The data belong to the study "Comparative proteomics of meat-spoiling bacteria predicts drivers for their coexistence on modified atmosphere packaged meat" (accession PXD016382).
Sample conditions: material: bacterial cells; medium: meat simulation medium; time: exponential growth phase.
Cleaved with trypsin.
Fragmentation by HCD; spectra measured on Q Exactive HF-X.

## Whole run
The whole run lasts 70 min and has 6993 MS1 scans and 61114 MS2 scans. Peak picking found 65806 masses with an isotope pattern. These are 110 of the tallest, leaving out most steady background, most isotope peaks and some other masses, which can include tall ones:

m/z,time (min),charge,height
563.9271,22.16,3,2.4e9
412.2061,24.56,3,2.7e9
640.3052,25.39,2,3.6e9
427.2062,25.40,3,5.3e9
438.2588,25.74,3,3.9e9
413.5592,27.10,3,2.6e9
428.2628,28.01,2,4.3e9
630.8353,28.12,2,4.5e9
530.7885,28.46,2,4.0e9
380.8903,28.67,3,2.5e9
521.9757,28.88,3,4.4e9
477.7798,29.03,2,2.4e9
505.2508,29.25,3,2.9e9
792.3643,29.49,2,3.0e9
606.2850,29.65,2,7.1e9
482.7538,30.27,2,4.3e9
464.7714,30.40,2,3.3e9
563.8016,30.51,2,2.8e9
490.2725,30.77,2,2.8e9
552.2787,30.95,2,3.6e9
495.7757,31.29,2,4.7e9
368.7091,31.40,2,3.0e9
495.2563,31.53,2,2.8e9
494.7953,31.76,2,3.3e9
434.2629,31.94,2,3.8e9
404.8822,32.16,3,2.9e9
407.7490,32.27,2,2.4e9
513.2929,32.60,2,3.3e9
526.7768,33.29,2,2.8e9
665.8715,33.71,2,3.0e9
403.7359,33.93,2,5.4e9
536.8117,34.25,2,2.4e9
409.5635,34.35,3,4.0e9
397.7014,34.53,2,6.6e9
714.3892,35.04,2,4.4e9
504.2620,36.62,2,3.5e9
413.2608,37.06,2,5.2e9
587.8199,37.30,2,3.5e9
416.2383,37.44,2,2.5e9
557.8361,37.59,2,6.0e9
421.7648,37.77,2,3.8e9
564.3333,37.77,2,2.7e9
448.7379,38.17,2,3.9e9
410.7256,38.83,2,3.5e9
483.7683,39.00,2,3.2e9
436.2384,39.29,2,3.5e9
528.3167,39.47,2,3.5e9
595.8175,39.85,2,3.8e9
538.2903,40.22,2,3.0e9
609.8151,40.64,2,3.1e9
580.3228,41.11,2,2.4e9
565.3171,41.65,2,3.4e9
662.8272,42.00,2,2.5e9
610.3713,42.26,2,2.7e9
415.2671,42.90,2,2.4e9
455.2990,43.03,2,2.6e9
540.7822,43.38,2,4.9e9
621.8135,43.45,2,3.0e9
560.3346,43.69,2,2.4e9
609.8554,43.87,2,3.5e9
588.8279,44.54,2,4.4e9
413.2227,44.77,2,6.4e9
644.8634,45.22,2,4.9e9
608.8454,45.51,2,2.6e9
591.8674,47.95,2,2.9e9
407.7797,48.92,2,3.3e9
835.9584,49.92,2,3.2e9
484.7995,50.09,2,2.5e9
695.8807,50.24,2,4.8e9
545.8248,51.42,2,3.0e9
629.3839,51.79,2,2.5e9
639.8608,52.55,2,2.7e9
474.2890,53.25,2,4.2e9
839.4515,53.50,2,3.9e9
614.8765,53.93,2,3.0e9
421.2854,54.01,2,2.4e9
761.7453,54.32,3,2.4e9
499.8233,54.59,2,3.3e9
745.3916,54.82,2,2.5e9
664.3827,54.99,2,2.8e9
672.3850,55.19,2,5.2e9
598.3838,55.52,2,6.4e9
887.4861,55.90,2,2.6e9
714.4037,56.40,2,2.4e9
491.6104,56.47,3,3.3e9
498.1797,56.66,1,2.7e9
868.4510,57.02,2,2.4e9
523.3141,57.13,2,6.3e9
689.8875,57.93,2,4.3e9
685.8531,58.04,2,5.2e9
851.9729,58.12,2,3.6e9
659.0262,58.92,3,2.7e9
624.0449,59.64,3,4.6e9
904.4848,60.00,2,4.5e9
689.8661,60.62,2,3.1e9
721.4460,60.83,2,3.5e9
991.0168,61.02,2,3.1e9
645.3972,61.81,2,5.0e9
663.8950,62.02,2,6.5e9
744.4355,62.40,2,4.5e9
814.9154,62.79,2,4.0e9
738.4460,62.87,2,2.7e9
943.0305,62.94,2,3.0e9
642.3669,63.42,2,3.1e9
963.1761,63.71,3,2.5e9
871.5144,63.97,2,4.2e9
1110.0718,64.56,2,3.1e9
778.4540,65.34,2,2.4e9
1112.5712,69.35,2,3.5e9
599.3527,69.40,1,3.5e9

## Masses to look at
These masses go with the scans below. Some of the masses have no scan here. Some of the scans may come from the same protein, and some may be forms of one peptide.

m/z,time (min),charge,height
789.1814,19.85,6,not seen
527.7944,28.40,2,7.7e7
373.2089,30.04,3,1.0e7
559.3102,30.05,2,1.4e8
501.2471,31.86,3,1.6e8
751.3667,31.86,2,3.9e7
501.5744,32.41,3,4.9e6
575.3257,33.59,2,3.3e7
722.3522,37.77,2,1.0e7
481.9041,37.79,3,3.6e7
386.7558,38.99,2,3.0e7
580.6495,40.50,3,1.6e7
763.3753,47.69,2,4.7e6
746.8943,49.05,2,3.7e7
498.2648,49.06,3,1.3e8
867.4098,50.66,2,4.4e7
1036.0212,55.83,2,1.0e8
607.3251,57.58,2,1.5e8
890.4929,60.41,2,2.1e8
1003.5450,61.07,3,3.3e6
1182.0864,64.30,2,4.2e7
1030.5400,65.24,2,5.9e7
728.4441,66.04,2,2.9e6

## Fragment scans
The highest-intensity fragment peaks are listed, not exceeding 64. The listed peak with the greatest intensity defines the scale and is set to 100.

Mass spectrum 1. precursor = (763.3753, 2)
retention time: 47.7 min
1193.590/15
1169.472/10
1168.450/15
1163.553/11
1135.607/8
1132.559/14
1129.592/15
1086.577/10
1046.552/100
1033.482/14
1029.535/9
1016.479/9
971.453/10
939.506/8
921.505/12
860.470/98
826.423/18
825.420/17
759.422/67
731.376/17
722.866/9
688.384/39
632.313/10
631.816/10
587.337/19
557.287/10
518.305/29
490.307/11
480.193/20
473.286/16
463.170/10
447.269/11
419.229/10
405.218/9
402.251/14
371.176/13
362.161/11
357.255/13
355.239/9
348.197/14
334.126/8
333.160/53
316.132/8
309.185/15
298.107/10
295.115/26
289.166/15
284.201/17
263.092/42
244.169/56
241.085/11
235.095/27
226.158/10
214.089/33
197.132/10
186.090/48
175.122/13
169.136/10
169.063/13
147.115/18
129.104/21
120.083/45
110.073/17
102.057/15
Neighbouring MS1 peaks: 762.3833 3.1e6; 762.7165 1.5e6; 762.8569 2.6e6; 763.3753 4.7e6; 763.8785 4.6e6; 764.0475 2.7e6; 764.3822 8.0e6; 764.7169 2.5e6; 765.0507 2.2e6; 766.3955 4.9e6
Ranking:
1. ANFM[+15.9949]WTATNALNR (confident)
Protein: NADH-dependent alcohol dehydrogenase (CKN69_13090, A0A2R8A2I1)
Ion assignments:
m/z 175.122: y1
m/z 289.166: y2
m/z 402.251: y3
m/z 473.286: y4
m/z 587.337: y5
m/z 688.384: y6
m/z 759.422: y7
m/z 860.470: y8
m/z 1046.552: y9
m/z 1193.590: y10
m/z 186.090: b2
m/z 333.160: b3
m/z 480.193: b4
m/z 1029.535: y9-NH3
m/z 1129.592: y10-CH4SO
m/z 169.063: b2-NH3
m/z 316.132: b3-NH3
m/z 463.170: b4-NH3
m/z 731.376: prec-CH4SO++
m/z 295.115: int FM[+15.9949]
m/z 334.126: int M[+15.9949]W
m/z 120.083: imm(F)

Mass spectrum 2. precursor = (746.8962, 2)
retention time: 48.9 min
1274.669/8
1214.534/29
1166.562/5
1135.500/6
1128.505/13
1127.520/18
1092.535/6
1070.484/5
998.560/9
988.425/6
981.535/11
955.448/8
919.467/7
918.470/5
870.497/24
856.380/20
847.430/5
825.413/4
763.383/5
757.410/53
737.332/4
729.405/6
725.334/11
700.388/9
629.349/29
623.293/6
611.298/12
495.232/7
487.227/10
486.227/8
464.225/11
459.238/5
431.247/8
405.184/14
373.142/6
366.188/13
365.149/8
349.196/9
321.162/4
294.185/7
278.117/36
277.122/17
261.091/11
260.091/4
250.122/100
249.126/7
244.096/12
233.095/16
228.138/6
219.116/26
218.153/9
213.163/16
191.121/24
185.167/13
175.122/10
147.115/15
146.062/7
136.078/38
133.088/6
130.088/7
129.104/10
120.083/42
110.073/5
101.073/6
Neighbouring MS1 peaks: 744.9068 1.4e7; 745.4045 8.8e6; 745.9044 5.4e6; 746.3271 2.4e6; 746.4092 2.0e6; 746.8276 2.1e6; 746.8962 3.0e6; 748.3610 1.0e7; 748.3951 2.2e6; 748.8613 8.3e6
Ranking:
1. AFFEQLGAPTHFK (confident)
Protein: NADH-dependent alcohol dehydrogenase (CKN69_13090, A0A2R8A2I1)
Ion assignments:
m/z 147.115: y1
m/z 294.185: y2
m/z 431.247: y3
m/z 629.349: y5
m/z 700.388: y6
m/z 757.410: y7
m/z 870.497: y8
m/z 998.560: y9
m/z 1274.669: y11
m/z 219.116: b2
m/z 366.188: b3
m/z 495.232: b4
m/z 623.293: b5
m/z 129.104: y1-H2O
m/z 130.088: y1-NH3
m/z 981.535: y9-NH3
m/z 191.121: a2
m/z 405.184: int FEQ
m/z 101.073: imm(Q)
m/z 110.073: imm(H)
m/z 120.083: imm(F)
Looks chimeric with: NYSGDVMNFDMAK [z=2] - y2 218.153, b2 278.117, y3 349.196, b3 365.149, y4 464.225, y5 611.298, y7 856.380, y8 955.448, y9 1070.484, y11 1214.534

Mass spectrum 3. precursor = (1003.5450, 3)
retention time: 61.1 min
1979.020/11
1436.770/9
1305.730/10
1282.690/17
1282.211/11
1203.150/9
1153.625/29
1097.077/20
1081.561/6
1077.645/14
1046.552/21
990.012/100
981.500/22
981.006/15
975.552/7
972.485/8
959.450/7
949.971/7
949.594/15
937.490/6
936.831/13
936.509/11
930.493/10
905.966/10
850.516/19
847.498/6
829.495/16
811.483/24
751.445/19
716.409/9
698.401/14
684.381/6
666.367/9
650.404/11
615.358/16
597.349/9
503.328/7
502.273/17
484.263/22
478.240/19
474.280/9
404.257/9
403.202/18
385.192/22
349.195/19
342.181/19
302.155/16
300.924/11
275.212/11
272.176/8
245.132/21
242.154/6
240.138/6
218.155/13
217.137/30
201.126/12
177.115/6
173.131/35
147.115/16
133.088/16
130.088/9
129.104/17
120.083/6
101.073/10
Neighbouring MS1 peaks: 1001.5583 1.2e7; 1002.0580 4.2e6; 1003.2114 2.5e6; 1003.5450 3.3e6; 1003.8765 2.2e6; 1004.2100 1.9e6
Ranking:
1. SLPFGTVLTLPATGSEMNNGAVVTFVEKK at M+1 (confident)
Protein: NADH-dependent alcohol dehydrogenase (CKN69_13090, A0A2R8A2I1)
Ion assignments:
m/z 147.115: y1
m/z 275.212: y2
m/z 404.257: y3
m/z 503.328: y4
m/z 751.445: y6
m/z 850.516: y7
m/z 949.594: y8
m/z 1077.645: y10
m/z 1305.730: y12
m/z 1436.770: y13
m/z 905.966: y17++
m/z 1979.020: y19
m/z 990.012: y19++
m/z 1046.552: y20++
m/z 1097.077: y21++
m/z 1153.625: y22++
m/z 1203.150: y23++
m/z 936.509: y27+++
m/z 201.126: b2
m/z 502.273: b5
m/z 129.104: y1-H2O
m/z 130.088: y1-NH3
m/z 981.006: y19-H2O++
m/z 981.500: y19-NH3++
m/z 484.263: b5-H2O
m/z 684.381: b7-H2O
m/z 173.131: a2
m/z 474.280: a5
m/z 217.137: int PF-CO
m/z 245.132: int PF
m/z 302.155: int PFG
m/z 342.181: int NGAV
m/z 403.202: int PFGT
m/z 615.358: int PFGTVL
m/z 120.083: imm(F)

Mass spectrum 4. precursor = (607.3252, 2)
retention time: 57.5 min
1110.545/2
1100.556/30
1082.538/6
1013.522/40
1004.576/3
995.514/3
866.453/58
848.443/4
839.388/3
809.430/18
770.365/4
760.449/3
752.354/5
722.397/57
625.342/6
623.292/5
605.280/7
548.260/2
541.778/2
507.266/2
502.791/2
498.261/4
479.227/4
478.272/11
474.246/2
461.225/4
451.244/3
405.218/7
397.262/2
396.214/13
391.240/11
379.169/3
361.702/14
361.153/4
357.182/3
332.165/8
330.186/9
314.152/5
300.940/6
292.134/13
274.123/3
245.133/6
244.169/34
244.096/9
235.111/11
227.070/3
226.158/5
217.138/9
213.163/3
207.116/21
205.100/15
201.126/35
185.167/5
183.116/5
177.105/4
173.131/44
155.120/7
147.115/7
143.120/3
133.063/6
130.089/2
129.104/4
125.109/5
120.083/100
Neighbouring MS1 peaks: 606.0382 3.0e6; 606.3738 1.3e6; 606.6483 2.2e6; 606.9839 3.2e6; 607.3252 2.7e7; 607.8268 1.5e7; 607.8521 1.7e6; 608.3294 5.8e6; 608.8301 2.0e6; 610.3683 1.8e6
Ranking:
1. LSFGSPFSFPK (confident)
Protein: NADH-dependent alcohol dehydrogenase (CKN69_13090, A0A2R8A2I1)
Ion assignments:
m/z 147.115: y1
m/z 244.169: y2
m/z 391.240: y3
m/z 478.272: y4
m/z 625.342: y5
m/z 722.397: y6
m/z 361.702: y6++
m/z 809.430: y7
m/z 866.453: y8
m/z 1013.522: y9
m/z 507.266: y9++
m/z 1100.556: y10
m/z 201.126: b2
m/z 405.218: b4
m/z 129.104: y1-H2O
m/z 130.089: y1-NH3
m/z 226.158: y2-H2O
m/z 396.214: y7-H2O++
m/z 848.443: y8-H2O
m/z 995.514: y9-H2O
m/z 498.261: y9-H2O++
m/z 1082.538: y10-H2O
m/z 541.778: y10-H2O++
m/z 183.116: b2-H2O
m/z 330.186: b3-H2O
m/z 474.246: b5-H2O
m/z 173.131: a2
m/z 177.105: int FG-CO
m/z 205.100: int FG
m/z 207.116: int SF-CO
m/z 217.138: int PF-CO
m/z 235.111: int SF
m/z 245.133: int PF
m/z 274.123: int SFG-H2O
m/z 292.134: int SFG
m/z 314.152: int SPF-H2O
m/z 332.165: int SPF
m/z 379.169: int SFGS
m/z 120.083: imm(F)

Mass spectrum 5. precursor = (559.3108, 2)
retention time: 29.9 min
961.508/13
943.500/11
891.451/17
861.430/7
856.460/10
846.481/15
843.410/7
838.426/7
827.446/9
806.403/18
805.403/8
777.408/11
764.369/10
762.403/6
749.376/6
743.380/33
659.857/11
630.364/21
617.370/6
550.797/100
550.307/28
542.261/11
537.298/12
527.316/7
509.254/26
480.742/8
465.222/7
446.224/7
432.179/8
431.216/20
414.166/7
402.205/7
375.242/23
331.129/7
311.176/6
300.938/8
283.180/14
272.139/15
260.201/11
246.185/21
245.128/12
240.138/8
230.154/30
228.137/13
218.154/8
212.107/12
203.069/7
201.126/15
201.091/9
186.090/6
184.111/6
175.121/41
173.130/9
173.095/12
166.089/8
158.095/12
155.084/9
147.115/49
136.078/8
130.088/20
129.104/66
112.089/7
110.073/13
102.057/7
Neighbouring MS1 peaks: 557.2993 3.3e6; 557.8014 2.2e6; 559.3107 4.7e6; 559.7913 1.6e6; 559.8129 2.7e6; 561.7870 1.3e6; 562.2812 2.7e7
Ranking:
1. RDQTLEISR (confident)
Protein: NADH-dependent alcohol dehydrogenase (CKN69_13090, A0A2R8A2I1)
Ion assignments:
m/z 175.121: y1
m/z 375.242: y3
m/z 617.370: y5
m/z 846.481: y7
m/z 961.508: y8
m/z 272.139: b2
m/z 743.380: b6
m/z 856.460: b7
m/z 943.500: b8
m/z 158.095: y1-NH3
m/z 245.128: y2-NH3
m/z 550.307: prec-H2O++
m/z 550.797: prec-NH3++
m/z 102.057: imm(E)
m/z 112.089: imm(R-NH3)

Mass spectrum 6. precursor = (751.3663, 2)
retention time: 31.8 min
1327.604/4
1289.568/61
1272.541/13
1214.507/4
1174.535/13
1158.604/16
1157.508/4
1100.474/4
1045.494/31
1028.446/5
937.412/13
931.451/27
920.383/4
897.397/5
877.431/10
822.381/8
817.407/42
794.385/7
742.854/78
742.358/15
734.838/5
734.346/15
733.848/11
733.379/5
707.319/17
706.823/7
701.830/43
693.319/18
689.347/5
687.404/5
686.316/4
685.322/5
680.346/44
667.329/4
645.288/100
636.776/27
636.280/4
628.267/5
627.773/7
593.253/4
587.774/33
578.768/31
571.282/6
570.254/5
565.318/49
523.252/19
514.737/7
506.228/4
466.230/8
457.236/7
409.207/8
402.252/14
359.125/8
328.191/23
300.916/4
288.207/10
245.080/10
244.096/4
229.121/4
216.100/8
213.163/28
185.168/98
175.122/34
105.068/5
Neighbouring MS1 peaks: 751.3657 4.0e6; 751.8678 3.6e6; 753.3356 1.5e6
Ranking:
1. VIDENNHDYNLR (confident)
Protein: NADH-dependent alcohol dehydrogenase (CKN69_13090, A0A2R8A2I1)
Ion assignments:
m/z 175.122: y1
m/z 288.207: y2
m/z 402.252: y3
m/z 565.318: y4
m/z 680.346: y5
m/z 817.407: y6
m/z 409.207: y6++
m/z 931.451: y7
m/z 466.230: y7++
m/z 1045.494: y8
m/z 523.252: y8++
m/z 1174.535: y9
m/z 587.774: y9++
m/z 1289.568: y10
m/z 645.288: y10++
m/z 701.830: y11++
m/z 213.163: b2
m/z 328.191: b3
m/z 457.236: b4
m/z 571.282: b5
m/z 685.322: b6
m/z 822.381: b7
m/z 937.412: b8
m/z 1100.474: b9
m/z 1327.604: b11
m/z 514.737: y8-NH3++
m/z 1157.508: y9-NH3
m/z 578.768: y9-H2O++
m/z 1272.541: y10-NH3
m/z 636.280: y10-H2O++
m/z 636.776: y10-NH3++
m/z 693.319: y11-NH3++
m/z 920.383: b8-NH3
m/z 185.168: a2
m/z 794.385: a7
m/z 742.358: prec-H2O++
m/z 742.854: prec-NH3++
m/z 216.100: int EN-CO
m/z 229.121: int ID
m/z 244.096: int EN
m/z 245.080: int DE
m/z 359.125: int DEN
m/z 506.228: int DYNL

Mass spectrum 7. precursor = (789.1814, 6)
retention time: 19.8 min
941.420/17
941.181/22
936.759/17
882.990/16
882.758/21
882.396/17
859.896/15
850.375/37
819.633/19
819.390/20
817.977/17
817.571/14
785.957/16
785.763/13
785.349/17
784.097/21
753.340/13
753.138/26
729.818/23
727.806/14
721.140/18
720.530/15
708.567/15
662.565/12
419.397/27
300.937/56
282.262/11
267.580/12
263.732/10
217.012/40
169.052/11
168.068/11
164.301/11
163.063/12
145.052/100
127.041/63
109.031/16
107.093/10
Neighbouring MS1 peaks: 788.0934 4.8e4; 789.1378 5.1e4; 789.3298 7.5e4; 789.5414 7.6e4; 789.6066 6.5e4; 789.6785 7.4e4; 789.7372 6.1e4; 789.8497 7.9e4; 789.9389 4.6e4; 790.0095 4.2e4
Ranking: unknown

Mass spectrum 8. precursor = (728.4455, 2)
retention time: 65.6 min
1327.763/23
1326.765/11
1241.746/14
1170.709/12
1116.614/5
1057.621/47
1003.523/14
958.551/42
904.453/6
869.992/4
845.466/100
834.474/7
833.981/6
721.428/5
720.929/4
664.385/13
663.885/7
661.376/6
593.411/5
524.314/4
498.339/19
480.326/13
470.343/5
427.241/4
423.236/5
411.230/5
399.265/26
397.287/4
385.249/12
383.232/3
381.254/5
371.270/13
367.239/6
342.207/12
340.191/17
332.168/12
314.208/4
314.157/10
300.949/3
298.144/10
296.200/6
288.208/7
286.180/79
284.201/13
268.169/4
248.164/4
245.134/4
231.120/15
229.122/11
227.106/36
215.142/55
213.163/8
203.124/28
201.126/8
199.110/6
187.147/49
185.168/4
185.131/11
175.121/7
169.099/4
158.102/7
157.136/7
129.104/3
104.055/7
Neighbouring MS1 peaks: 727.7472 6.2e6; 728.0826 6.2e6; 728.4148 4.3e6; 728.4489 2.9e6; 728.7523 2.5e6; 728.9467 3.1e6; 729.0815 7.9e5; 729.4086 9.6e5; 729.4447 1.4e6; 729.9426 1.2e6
Ranking:
1. TLAIVLPSLMEIR (confident)
Protein: NADH-dependent alcohol dehydrogenase (CKN69_13090, A0A2R8A2I1)
Ion assignments:
m/z 175.121: y1
m/z 288.208: y2
m/z 661.376: y5
m/z 845.466: y7
m/z 423.236: y7++
m/z 958.551: y8
m/z 1057.621: y9
m/z 1170.709: y10
m/z 1241.746: y11
m/z 215.142: b2
m/z 286.180: b3
m/z 399.265: b4
m/z 498.339: b5
m/z 268.169: b3-H2O
m/z 381.254: b4-H2O
m/z 480.326: b5-H2O
m/z 593.411: b6-H2O
m/z 187.147: a2
m/z 371.270: a4
m/z 470.343: a5
m/z 157.136: int LA-CO
m/z 185.131: int LA
m/z 185.168: int IV-CO
m/z 201.126: int SL
m/z 213.163: int IV
m/z 245.134: int LM
m/z 284.201: int AIV
m/z 314.157: int SLM-H2O
m/z 332.168: int SLM
m/z 397.287: int LAIV
m/z 104.055: imm(M)

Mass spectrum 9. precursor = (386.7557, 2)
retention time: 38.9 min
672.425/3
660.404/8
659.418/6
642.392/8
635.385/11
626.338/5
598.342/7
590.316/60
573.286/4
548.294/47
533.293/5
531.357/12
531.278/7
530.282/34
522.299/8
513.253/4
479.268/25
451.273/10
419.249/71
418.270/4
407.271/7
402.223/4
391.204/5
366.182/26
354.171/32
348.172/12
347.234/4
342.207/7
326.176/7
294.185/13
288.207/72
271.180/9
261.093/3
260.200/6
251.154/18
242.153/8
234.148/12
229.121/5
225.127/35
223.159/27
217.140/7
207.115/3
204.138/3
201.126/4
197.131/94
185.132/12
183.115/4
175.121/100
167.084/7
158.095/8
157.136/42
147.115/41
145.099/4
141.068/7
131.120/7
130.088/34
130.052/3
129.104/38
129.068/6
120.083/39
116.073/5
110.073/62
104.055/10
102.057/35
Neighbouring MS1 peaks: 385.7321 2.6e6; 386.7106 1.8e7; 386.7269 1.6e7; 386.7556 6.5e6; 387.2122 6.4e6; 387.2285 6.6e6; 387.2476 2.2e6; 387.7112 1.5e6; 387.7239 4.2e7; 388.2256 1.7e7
Ranking:
1. IQLAISK (probable)
2. LQIGTLK (unlikely)
More than one peptide fits the precursor and some of the fragments.
Protein: NADH-dependent alcohol dehydrogenase (CKN69_13090, A0A2R8A2I1)
Ion assignments (best match):
m/z 147.115: y1
m/z 234.148: y2
m/z 347.234: y3
m/z 418.270: y4
m/z 531.357: y5
m/z 659.418: y6
m/z 242.153: b2
m/z 129.104: y1-H2O
m/z 130.088: y1-NH3
m/z 201.126: y4-NH3++
m/z 642.392: y6-NH3
m/z 225.127: b2-NH3

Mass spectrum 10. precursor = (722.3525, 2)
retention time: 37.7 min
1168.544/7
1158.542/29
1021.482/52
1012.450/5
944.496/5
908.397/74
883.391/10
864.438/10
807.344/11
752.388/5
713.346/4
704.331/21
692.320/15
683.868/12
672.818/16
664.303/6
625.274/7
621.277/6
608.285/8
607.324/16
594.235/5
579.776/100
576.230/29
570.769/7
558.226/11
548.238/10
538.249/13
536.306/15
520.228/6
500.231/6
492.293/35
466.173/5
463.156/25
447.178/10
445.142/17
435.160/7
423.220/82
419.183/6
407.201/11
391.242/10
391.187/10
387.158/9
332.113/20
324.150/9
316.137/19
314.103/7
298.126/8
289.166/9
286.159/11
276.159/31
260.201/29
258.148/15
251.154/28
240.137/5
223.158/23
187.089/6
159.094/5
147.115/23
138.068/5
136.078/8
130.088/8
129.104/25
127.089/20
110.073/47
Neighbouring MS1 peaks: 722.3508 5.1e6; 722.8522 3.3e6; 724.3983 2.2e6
Ranking:
1. VWHITDATEDEK (confident)
Protein: NADH-dependent alcohol dehydrogenase (CKN69_13090, A0A2R8A2I1)
Ion assignments:
m/z 147.115: y1
m/z 276.159: y2
m/z 391.187: y3
m/z 520.228: y4
m/z 621.277: y5
m/z 692.320: y6
m/z 807.344: y7
m/z 908.397: y8
m/z 1021.482: y9
m/z 1158.542: y10
m/z 579.776: y10++
m/z 672.818: y11++
m/z 286.159: b2
m/z 423.220: b3
m/z 536.306: b4
m/z 752.388: b6
m/z 1168.544: b10
m/z 129.104: y1-H2O
m/z 130.088: y1-NH3
m/z 258.148: y2-H2O
m/z 570.769: y10-H2O++
m/z 664.303: y11-NH3++
m/z 713.346: prec-H2O++
m/z 223.158: int HI-CO
m/z 251.154: int HI
m/z 324.150: int WH
m/z 110.073: imm(H)
m/z 159.094: imm(W)

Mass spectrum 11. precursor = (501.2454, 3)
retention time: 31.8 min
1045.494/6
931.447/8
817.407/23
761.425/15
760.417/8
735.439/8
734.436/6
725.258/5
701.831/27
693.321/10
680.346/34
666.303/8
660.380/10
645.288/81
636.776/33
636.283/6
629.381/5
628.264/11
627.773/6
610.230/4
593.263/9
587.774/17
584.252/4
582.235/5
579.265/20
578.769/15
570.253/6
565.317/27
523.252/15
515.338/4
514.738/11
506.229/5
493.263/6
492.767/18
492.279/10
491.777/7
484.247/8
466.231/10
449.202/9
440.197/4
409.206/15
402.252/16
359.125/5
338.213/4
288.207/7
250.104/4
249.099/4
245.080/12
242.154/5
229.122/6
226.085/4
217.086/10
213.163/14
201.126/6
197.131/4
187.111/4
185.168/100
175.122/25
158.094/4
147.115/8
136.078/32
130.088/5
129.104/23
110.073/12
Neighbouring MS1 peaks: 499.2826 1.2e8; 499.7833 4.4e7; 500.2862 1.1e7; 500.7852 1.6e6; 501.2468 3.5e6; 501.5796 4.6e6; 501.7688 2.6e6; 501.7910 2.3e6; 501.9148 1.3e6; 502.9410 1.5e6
The same neutral mass as scan 6, at another charge and at about the same time. The peaks in common include that scan's y6++, y7, y7++, y8, y8++, y9++, y10++ and y11++.
Ranking:
1. VIDENNHDYNLR (confident)
Protein: NADH-dependent alcohol dehydrogenase (CKN69_13090, A0A2R8A2I1)
Ion assignments:
m/z 175.122: y1
m/z 288.207: y2
m/z 402.252: y3
m/z 565.317: y4
m/z 680.346: y5
m/z 817.407: y6
m/z 409.206: y6++
m/z 931.447: y7
m/z 466.231: y7++
m/z 1045.494: y8
m/z 523.252: y8++
m/z 587.774: y9++
m/z 645.288: y10++
m/z 701.831: y11++
m/z 213.163: b2
m/z 158.094: y1-NH3
m/z 514.738: y8-NH3++
m/z 578.769: y9-H2O++
m/z 579.265: y9-NH3++
m/z 636.283: y10-H2O++
m/z 636.776: y10-NH3++
m/z 693.321: y11-NH3++
m/z 185.168: a2
m/z 201.126: int ID-CO
m/z 217.086: int DE-CO
m/z 229.122: int ID
m/z 245.080: int DE
m/z 359.125: int DEN
m/z 506.229: int DYNL
m/z 110.073: imm(H)
m/z 136.078: imm(Y)

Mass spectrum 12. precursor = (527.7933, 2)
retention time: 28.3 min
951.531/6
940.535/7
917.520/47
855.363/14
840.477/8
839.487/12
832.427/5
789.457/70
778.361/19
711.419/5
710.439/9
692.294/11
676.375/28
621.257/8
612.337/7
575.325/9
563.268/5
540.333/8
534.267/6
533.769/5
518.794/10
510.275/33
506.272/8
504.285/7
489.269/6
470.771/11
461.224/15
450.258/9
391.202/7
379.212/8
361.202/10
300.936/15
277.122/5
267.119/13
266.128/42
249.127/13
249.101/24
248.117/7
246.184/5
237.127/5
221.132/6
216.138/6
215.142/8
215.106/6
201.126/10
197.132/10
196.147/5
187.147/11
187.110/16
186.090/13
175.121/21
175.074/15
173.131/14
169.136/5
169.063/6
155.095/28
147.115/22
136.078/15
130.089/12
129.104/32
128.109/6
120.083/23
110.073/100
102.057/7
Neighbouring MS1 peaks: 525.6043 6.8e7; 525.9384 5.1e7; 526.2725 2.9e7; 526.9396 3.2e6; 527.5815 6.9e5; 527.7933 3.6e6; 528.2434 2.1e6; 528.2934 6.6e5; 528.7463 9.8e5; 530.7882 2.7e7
Ranking:
1. HQLTAISER (confident)
Protein: NADH-dependent alcohol dehydrogenase (CKN69_13090, A0A2R8A2I1)
Ion assignments:
m/z 175.121: y1
m/z 391.202: y3
m/z 504.285: y4
m/z 575.325: y5
m/z 676.375: y6
m/z 789.457: y7
m/z 917.520: y8
m/z 266.128: b2
m/z 379.212: b3
m/z 450.258: y8-H2O++
m/z 248.117: b2-H2O
m/z 249.101: b2-NH3
m/z 361.202: b3-H2O
m/z 173.131: int IS-CO
m/z 187.147: int LT-CO
m/z 197.132: int LT-H2O
m/z 201.126: int IS
m/z 215.142: int LT
m/z 102.057: imm(E)
m/z 110.073: imm(H)

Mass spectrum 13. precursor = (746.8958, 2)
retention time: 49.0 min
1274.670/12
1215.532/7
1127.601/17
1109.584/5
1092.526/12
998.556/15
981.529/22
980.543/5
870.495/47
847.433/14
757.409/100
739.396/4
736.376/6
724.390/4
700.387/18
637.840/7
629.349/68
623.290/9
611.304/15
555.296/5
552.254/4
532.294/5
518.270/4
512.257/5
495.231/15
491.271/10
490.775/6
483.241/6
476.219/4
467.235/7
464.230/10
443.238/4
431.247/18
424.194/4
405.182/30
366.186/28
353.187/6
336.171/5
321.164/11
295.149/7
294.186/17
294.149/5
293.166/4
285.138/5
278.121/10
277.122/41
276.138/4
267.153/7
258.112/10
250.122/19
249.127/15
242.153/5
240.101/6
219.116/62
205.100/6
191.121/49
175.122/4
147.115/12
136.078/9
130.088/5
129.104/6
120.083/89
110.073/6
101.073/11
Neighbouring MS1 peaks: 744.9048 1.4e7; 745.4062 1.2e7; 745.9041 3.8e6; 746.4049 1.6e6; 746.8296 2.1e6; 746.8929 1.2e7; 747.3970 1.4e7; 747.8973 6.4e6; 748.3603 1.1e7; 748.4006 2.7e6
The same precursor as scan 2 and at about the same time. Recurring here: scan 2's y2, y3, y5, y6, y7, y8, y9 and y11.
Ranking:
1. AFFEQLGAPTHFK (confident)
Protein: NADH-dependent alcohol dehydrogenase (CKN69_13090, A0A2R8A2I1)
Ion assignments:
m/z 147.115: y1
m/z 294.186: y2
m/z 431.247: y3
m/z 532.294: y4
m/z 629.349: y5
m/z 700.387: y6
m/z 757.409: y7
m/z 870.495: y8
m/z 998.556: y9
m/z 1127.601: y10
m/z 1274.670: y11
m/z 637.840: y11++
m/z 219.116: b2
m/z 366.186: b3
m/z 495.231: b4
m/z 623.290: b5
m/z 736.376: b6
m/z 129.104: y1-H2O
m/z 130.088: y1-NH3
m/z 739.396: y7-H2O
m/z 980.543: y9-H2O
m/z 981.529: y9-NH3
m/z 490.775: y9-H2O++
m/z 491.271: y9-NH3++
m/z 1109.584: y10-H2O
m/z 555.296: y10-H2O++
m/z 191.121: a2
m/z 467.235: a4
m/z 240.101: int EQ-H2O
m/z 242.153: int QL
m/z 249.127: int FE-CO
m/z 258.112: int EQ
m/z 267.153: int FF-CO
m/z 277.122: int FE
m/z 285.138: int HF
m/z 295.149: int FF
m/z 336.171: int PTH
m/z 405.182: int FEQ
m/z 424.194: int FFE
m/z 483.241: int PTHF
m/z 518.270: int FEQL
m/z 552.254: int FFEQ
m/z 101.073: imm(Q)
m/z 110.073: imm(H)
m/z 120.083: imm(F)

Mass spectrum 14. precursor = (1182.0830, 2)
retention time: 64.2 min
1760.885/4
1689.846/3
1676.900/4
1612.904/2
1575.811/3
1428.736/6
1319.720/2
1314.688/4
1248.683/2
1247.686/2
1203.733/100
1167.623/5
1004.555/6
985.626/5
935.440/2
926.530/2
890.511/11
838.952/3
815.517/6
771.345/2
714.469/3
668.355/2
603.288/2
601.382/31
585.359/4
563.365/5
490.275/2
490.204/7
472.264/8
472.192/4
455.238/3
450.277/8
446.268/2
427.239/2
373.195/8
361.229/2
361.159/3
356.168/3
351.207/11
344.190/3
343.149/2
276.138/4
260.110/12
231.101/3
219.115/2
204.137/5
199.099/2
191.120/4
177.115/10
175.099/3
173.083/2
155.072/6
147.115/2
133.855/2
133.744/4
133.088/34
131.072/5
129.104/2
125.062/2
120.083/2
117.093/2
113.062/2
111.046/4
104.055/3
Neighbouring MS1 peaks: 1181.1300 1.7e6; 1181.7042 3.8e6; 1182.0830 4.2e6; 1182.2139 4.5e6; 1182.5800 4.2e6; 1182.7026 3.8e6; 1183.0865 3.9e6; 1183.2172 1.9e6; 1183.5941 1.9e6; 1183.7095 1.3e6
Ranking:
1. MQTEIANFNFYNPTEIVFGK (probable)
Protein: NADH-dependent alcohol dehydrogenase (CKN69_13090, A0A2R8A2I1)
Ion assignments:
m/z 147.115: y1
m/z 204.137: y2
m/z 351.207: y3
m/z 450.277: y4
m/z 563.365: y5
m/z 890.511: y8
m/z 1004.555: y9
m/z 1167.623: y10
m/z 1314.688: y11
m/z 1428.736: y12
m/z 1575.811: y13
m/z 1689.846: y14
m/z 1760.885: y15
m/z 260.110: b2
m/z 361.159: b3
m/z 490.204: b4
m/z 603.288: b5
m/z 935.440: b8
m/z 129.104: y1-H2O
m/z 343.149: b3-H2O
m/z 472.192: b4-H2O
m/z 771.345: b7-NH3
m/z 104.055: imm(M)
m/z 120.083: imm(F)
Looks chimeric with: QMLVVDPM[+15.9949]LATGGSAIMAIDALK [z=2] - b3 373.195, y4 446.268, b4 472.264, y13 1247.686

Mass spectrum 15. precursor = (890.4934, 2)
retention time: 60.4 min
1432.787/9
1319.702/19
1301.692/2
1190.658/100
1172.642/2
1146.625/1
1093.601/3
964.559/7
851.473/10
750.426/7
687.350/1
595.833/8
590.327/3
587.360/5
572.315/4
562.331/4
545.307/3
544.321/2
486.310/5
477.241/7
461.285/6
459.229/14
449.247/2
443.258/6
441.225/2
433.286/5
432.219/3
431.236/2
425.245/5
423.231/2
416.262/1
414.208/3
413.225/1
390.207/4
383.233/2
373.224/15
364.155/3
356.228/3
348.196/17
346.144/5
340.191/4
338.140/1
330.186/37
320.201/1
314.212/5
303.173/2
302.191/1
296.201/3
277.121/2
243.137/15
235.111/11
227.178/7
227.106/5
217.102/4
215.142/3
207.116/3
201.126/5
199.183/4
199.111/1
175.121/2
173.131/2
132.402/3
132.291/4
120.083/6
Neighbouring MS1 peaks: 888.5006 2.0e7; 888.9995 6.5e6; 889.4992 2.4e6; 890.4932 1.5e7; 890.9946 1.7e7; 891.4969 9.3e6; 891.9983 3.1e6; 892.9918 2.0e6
Ranking:
1. FSILEPELTYTLPTR (confident)
Protein: NADH-dependent alcohol dehydrogenase (CKN69_13090, A0A2R8A2I1)
Ion assignments:
m/z 175.121: y1
m/z 373.224: y3
m/z 486.310: y4
m/z 587.360: y5
m/z 750.426: y6
m/z 851.473: y7
m/z 964.559: y8
m/z 1093.601: y9
m/z 1190.658: y10
m/z 595.833: y10++
m/z 1319.702: y11
m/z 1432.787: y12
m/z 235.111: b2
m/z 348.196: b3
m/z 461.285: b4
m/z 590.327: b5
m/z 1172.642: y10-H2O
m/z 1301.692: y11-H2O
m/z 217.102: b2-H2O
m/z 330.186: b3-H2O
m/z 572.315: b5-H2O
m/z 207.116: a2
m/z 320.201: a3
m/z 433.286: a4
m/z 562.331: a5
m/z 173.131: int SI-CO
m/z 199.111: int PT
m/z 199.183: int IL-CO
m/z 201.126: int SI
m/z 215.142: int LT
m/z 227.106: int EP
m/z 227.178: int IL
m/z 243.137: int LE
m/z 296.201: int SIL-H2O
m/z 314.212: int SIL
m/z 340.191: int LEP
m/z 443.258: int SILE
m/z 120.083: imm(F)

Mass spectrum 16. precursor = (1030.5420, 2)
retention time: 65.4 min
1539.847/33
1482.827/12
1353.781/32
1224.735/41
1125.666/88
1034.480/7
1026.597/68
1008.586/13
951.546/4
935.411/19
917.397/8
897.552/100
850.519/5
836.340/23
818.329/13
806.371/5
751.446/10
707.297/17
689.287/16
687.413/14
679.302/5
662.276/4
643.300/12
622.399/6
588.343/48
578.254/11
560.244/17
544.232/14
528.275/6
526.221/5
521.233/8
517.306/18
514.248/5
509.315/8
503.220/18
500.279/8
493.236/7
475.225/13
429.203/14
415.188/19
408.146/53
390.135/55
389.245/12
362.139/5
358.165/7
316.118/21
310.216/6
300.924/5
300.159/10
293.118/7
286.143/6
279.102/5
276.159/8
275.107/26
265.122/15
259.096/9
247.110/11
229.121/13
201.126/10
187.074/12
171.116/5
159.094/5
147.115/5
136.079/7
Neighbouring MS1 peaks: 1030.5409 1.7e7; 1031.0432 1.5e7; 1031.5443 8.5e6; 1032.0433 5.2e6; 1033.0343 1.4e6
Ranking:
1. EYDLGEEVVEPLVAQLEK (confident)
Protein: NADH-dependent alcohol dehydrogenase (CKN69_13090, A0A2R8A2I1)
Ion assignments:
m/z 147.115: y1
m/z 276.159: y2
m/z 389.245: y3
m/z 517.306: y4
m/z 588.343: y5
m/z 687.413: y6
m/z 897.552: y8
m/z 1026.597: y9
m/z 1125.666: y10
m/z 1224.735: y11
m/z 1353.781: y12
m/z 1482.827: y13
m/z 1539.847: y14
m/z 293.118: b2
m/z 408.146: b3
m/z 521.233: b4
m/z 578.254: b5
m/z 707.297: b6
m/z 836.340: b7
m/z 935.411: b8
m/z 1034.480: b9
m/z 500.279: y4-NH3
m/z 1008.586: y9-H2O
m/z 275.107: b2-H2O
m/z 390.135: b3-H2O
m/z 503.220: b4-H2O
m/z 560.244: b5-H2O
m/z 689.287: b6-H2O
m/z 818.329: b7-H2O
m/z 917.397: b8-H2O
m/z 265.122: a2
m/z 493.236: a4
m/z 679.302: a6
m/z 171.116: int LG
m/z 187.074: int GE
m/z 201.126: int DL-CO
m/z 229.121: int DL
m/z 259.096: int EE
m/z 279.102: int YD
m/z 286.143: int DLG
m/z 300.159: int LGE
m/z 310.216: int PLV
m/z 316.118: int GEE
m/z 358.165: int EEV
m/z 415.188: int DLGE
m/z 429.203: int LGEE
m/z 509.315: int PLVAQ
m/z 622.399: int PLVAQL
m/z 136.079: imm(Y)

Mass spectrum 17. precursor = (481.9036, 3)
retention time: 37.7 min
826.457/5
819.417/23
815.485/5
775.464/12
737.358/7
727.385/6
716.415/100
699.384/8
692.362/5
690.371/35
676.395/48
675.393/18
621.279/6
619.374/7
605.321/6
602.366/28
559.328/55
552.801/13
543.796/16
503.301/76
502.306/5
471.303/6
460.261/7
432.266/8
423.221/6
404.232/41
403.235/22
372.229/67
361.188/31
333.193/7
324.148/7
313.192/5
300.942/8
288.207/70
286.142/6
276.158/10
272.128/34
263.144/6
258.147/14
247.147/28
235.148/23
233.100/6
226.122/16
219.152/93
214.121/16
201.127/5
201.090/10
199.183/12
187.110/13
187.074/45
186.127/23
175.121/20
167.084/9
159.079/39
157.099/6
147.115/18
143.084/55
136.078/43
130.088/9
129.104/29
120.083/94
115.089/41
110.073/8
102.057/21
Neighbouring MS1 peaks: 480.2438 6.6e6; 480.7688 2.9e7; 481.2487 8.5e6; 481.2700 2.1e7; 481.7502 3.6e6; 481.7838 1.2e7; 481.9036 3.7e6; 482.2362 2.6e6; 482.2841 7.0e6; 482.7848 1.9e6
Same neutral mass as scan 10, at another charge and at about the same time. Recurring here: that scan's b3, y1, y2 and y5.
Ranking:
1. VWHITDATEDEK (probable)
Protein: NADH-dependent alcohol dehydrogenase (CKN69_13090, A0A2R8A2I1)
Ion assignments:
m/z 147.115: y1
m/z 276.158: y2
m/z 621.279: y5
m/z 423.221: b3
m/z 130.088: y1-NH3
m/z 258.147: y2-H2O
m/z 110.073: imm(H)

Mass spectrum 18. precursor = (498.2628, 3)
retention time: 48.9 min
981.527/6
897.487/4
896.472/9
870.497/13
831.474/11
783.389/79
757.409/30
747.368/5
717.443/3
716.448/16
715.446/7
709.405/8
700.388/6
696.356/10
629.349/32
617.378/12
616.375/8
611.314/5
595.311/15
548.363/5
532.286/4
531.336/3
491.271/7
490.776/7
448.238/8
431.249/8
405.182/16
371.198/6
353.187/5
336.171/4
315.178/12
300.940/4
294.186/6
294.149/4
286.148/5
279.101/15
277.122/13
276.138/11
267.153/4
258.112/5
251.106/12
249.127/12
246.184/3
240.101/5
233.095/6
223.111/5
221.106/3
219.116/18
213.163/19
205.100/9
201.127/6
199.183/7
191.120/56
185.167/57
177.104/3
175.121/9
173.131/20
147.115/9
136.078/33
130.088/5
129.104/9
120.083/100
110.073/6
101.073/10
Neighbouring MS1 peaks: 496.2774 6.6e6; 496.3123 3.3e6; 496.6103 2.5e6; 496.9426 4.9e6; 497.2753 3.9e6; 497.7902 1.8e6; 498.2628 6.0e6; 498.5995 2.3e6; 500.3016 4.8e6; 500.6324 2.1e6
Same neutral mass as scan 13, in a different charge state and at about the same time. Recurring here: scan 13's b2, y1, y2, y3, y5, y6, y7 and y8.
Ranking:
1. AFFEQLGAPTHFK (confident)
Protein: NADH-dependent alcohol dehydrogenase (CKN69_13090, A0A2R8A2I1)
Ion assignments:
m/z 147.115: y1
m/z 294.186: y2
m/z 431.249: y3
m/z 629.349: y5
m/z 315.178: y5++
m/z 700.388: y6
m/z 757.409: y7
m/z 870.497: y8
m/z 219.116: b2
m/z 129.104: y1-H2O
m/z 130.088: y1-NH3
m/z 981.527: y9-NH3
m/z 490.776: y9-H2O++
m/z 491.271: y9-NH3++
m/z 191.120: a2
m/z 336.171: int PTH
m/z 353.187: int EQL-H2O
m/z 371.198: int EQL
m/z 405.182: int FEQ
m/z 101.073: imm(Q)
m/z 110.073: imm(H)
m/z 120.083: imm(F)

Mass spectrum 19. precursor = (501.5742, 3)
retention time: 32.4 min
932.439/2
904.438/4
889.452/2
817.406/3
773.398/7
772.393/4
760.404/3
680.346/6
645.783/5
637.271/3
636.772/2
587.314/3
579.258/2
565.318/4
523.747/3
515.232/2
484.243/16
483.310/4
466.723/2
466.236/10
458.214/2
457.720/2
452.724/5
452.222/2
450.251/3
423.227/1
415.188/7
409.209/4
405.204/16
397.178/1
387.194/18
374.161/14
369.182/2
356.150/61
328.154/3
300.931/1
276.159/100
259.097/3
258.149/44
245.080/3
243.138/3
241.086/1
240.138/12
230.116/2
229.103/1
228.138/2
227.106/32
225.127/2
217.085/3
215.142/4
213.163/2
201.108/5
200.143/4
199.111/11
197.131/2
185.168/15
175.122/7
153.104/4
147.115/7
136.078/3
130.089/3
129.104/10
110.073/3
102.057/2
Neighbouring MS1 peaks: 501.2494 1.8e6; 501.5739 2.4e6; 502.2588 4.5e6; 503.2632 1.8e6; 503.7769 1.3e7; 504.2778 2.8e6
Compared with scan 6, this peptide measures about 0.98 Da heavier. The peaks in common include that scan's b2, y1, y4, y5, y6 and y6++. Shifted by that mass, divided by the ion's charge: that scan's y7 to 932.439, y7++ to 466.723, y8++ to 523.747, y10++ to 645.783.
Ranking:
1. VIDENN[+0.9840]HDYNLR (likely)
2. VIDEN[+0.9840]NHDYNLR (unlikely)
Positional isomers that this scan does not fully resolve.
Protein: NADH-dependent alcohol dehydrogenase (CKN69_13090, A0A2R8A2I1)
Ion assignments (best match):
m/z 175.122: y1
m/z 565.318: y4
m/z 680.346: y5
m/z 817.406: y6
m/z 409.209: y6++
m/z 932.439: y7
m/z 466.723: y7++
m/z 523.747: y8++
m/z 645.783: y10++
m/z 213.163: b2
m/z 457.720: y7-H2O++
m/z 458.214: y7-NH3++
m/z 515.232: y8-NH3++
m/z 579.258: y9-H2O++
m/z 636.772: y10-H2O++
m/z 637.271: y10-NH3++
m/z 185.168: a2
m/z 102.057: imm(E)
m/z 110.073: imm(H)
m/z 136.078: imm(Y)

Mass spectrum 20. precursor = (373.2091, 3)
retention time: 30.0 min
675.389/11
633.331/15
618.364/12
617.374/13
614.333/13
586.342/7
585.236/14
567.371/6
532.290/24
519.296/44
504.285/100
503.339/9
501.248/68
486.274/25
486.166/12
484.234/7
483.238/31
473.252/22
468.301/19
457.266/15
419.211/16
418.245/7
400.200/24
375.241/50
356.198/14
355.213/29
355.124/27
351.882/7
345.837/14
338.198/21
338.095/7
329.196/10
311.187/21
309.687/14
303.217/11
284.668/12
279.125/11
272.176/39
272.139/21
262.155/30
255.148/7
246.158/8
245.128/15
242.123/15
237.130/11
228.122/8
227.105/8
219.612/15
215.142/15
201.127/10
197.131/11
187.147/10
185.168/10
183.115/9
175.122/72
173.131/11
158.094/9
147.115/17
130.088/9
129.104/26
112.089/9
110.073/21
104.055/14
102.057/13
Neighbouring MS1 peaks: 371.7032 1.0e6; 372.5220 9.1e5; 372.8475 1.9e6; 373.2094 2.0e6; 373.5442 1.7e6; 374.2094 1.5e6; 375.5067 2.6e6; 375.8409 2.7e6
The same neutral mass as scan 5, at another charge and at about the same time. Recurring here: scan 5's b2, y1, y3 and y5.
Ranking:
1. RDQTLEISR (confident)
Protein: NADH-dependent alcohol dehydrogenase (CKN69_13090, A0A2R8A2I1)
Ion assignments:
m/z 175.122: y1
m/z 262.155: y2
m/z 375.241: y3
m/z 504.285: y4
m/z 617.374: y5
m/z 272.139: b2
m/z 400.200: b3
m/z 501.248: b4
m/z 614.333: b5
m/z 158.094: y1-NH3
m/z 245.128: y2-NH3
m/z 486.274: y4-H2O
m/z 483.238: b4-H2O
m/z 242.123: b4-H2O++
m/z 473.252: a4
m/z 586.342: a5
m/z 173.131: int IS-CO
m/z 183.115: int IS-H2O
m/z 187.147: int TL-CO
m/z 197.131: int TL-H2O
m/z 201.127: int IS
m/z 215.142: int TL
m/z 102.057: imm(E)
m/z 112.089: imm(R-NH3)

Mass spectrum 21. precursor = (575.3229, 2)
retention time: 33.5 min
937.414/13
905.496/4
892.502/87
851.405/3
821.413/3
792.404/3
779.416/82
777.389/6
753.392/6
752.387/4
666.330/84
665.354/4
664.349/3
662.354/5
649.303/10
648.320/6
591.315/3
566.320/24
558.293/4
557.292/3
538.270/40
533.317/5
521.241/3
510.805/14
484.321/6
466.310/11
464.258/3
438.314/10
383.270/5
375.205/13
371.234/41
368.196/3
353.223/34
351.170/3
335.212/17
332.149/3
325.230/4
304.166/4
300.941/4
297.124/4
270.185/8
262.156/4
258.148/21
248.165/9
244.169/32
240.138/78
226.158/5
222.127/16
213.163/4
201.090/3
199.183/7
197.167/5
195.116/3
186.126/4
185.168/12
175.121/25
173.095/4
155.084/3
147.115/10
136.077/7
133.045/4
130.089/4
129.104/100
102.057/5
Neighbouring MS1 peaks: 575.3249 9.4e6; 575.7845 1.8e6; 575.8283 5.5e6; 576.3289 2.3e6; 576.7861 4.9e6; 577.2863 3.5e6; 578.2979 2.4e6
Ranking:
1. EKLIQYAER (confident)
Protein: NADH-dependent alcohol dehydrogenase (CKN69_13090, A0A2R8A2I1)
Ion assignments:
m/z 175.121: y1
m/z 304.166: y2
m/z 375.205: y3
m/z 538.270: y4
m/z 666.330: y5
m/z 779.416: y6
m/z 892.502: y7
m/z 510.805: y8++
m/z 258.148: b2
m/z 371.234: b3
m/z 484.321: b4
m/z 521.241: y4-NH3
m/z 648.320: y5-H2O
m/z 649.303: y5-NH3
m/z 240.138: b2-H2O
m/z 353.223: b3-H2O
m/z 466.310: b4-H2O
m/z 102.057: a1
m/z 566.320: prec-H2O++
m/z 173.095: int AE-CO
m/z 201.090: int AE
m/z 136.077: imm(Y)

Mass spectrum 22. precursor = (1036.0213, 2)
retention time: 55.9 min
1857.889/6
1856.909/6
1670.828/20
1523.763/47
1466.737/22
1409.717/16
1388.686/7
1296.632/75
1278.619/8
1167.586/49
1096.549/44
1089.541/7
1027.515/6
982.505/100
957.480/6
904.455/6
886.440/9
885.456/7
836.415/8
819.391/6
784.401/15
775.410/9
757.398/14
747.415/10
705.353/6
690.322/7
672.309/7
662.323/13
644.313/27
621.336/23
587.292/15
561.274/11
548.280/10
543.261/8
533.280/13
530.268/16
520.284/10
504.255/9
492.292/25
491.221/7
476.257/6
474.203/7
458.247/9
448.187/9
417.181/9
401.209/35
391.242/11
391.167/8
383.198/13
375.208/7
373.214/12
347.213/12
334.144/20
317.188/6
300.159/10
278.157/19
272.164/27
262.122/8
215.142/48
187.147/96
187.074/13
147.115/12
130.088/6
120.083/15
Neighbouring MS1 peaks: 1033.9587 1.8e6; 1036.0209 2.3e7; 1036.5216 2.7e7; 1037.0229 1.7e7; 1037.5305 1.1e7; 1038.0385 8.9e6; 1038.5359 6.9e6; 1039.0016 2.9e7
Ranking:
1. TIGEFGGIEANPTYETLMK (confident)
Protein: NADH-dependent alcohol dehydrogenase (CKN69_13090, A0A2R8A2I1)
Ion assignments:
m/z 147.115: y1
m/z 278.157: y2
m/z 391.242: y3
m/z 492.292: y4
m/z 621.336: y5
m/z 784.401: y6
m/z 885.456: y7
m/z 982.505: y8
m/z 1096.549: y9
m/z 1167.586: y10
m/z 1296.632: y11
m/z 1409.717: y12
m/z 1466.737: y13
m/z 1523.763: y14
m/z 1670.828: y15
m/z 1856.909: y17
m/z 215.142: b2
m/z 272.164: b3
m/z 401.209: b4
m/z 548.280: b5
m/z 662.323: b7
m/z 775.410: b8
m/z 904.455: b9
m/z 1089.541: b11
m/z 130.088: y1-NH3
m/z 1278.619: y11-H2O
m/z 383.198: b4-H2O
m/z 530.268: b5-H2O
m/z 587.292: b6-H2O
m/z 644.313: b7-H2O
m/z 757.398: b8-H2O
m/z 886.440: b9-H2O
m/z 957.480: b10-H2O
m/z 187.147: a2
m/z 373.214: a4
m/z 520.284: a5
m/z 747.415: a8
m/z 1027.515: prec-NH3++
m/z 187.074: int GE
m/z 262.122: int FGG
m/z 300.159: int IGE
m/z 334.144: int GEF
m/z 375.208: int FGGI
m/z 391.167: int GEFG
m/z 491.221: int PTYE
m/z 705.353: int PTYETL
m/z 120.083: imm(F)

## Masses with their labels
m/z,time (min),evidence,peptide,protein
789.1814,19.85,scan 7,not assigned,-
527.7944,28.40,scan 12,HQLTAISER,NADH-dependent alcohol dehydrogenase (A0A2R8A2I1)
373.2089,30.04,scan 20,RDQTLEISR,NADH-dependent alcohol dehydrogenase (A0A2R8A2I1)
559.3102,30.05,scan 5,RDQTLEISR,NADH-dependent alcohol dehydrogenase (A0A2R8A2I1)
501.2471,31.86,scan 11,VIDENNHDYNLR,NADH-dependent alcohol dehydrogenase (A0A2R8A2I1)
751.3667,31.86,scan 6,VIDENNHDYNLR,NADH-dependent alcohol dehydrogenase (A0A2R8A2I1)
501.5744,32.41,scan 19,VIDENN[+0.9840]HDYNLR (site uncertain),NADH-dependent alcohol dehydrogenase (A0A2R8A2I1)
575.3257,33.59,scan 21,EKLIQYAER,NADH-dependent alcohol dehydrogenase (A0A2R8A2I1)
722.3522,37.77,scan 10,VWHITDATEDEK,NADH-dependent alcohol dehydrogenase (A0A2R8A2I1)
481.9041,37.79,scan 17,VWHITDATEDEK,NADH-dependent alcohol dehydrogenase (A0A2R8A2I1)
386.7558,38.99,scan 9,IQLAISK,NADH-dependent alcohol dehydrogenase (A0A2R8A2I1)
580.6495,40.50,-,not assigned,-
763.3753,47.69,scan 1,ANFM[+15.9949]WTATNALNR,NADH-dependent alcohol dehydrogenase (A0A2R8A2I1)
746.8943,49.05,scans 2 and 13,AFFEQLGAPTHFK,NADH-dependent alcohol dehydrogenase (A0A2R8A2I1)
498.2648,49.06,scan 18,AFFEQLGAPTHFK,NADH-dependent alcohol dehydrogenase (A0A2R8A2I1)
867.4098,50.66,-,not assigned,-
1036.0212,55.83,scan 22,TIGEFGGIEANPTYETLMK,NADH-dependent alcohol dehydrogenase (A0A2R8A2I1)
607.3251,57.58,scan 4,LSFGSPFSFPK,NADH-dependent alcohol dehydrogenase (A0A2R8A2I1)
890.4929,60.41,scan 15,FSILEPELTYTLPTR,NADH-dependent alcohol dehydrogenase (A0A2R8A2I1)
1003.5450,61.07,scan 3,SLPFGTVLTLPATGSEMNNGAVVTFVEKK at M+1,NADH-dependent alcohol dehydrogenase (A0A2R8A2I1)
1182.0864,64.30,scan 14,MQTEIANFNFYNPTEIVFGK,NADH-dependent alcohol dehydrogenase (A0A2R8A2I1)
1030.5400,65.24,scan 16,EYDLGEEVVEPLVAQLEK,NADH-dependent alcohol dehydrogenase (A0A2R8A2I1)
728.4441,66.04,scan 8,TLAIVLPSLMEIR,NADH-dependent alcohol dehydrogenase (A0A2R8A2I1)

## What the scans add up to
- Scans 1, 2, 3, 4, 5, 6, 8, 9, 10, 11, 12, 13, 14, 15, 16, 17, 18, 19, 20, 21 and 22: 15 peptides of NADH-dependent alcohol dehydrogenase (CKN69_13090, A0A2R8A2I1). These scans cover residues 1-20, 62-80, 135-163, 166-191, 236-260, 290-302, 308-335 and 338-386 of its 393 residues.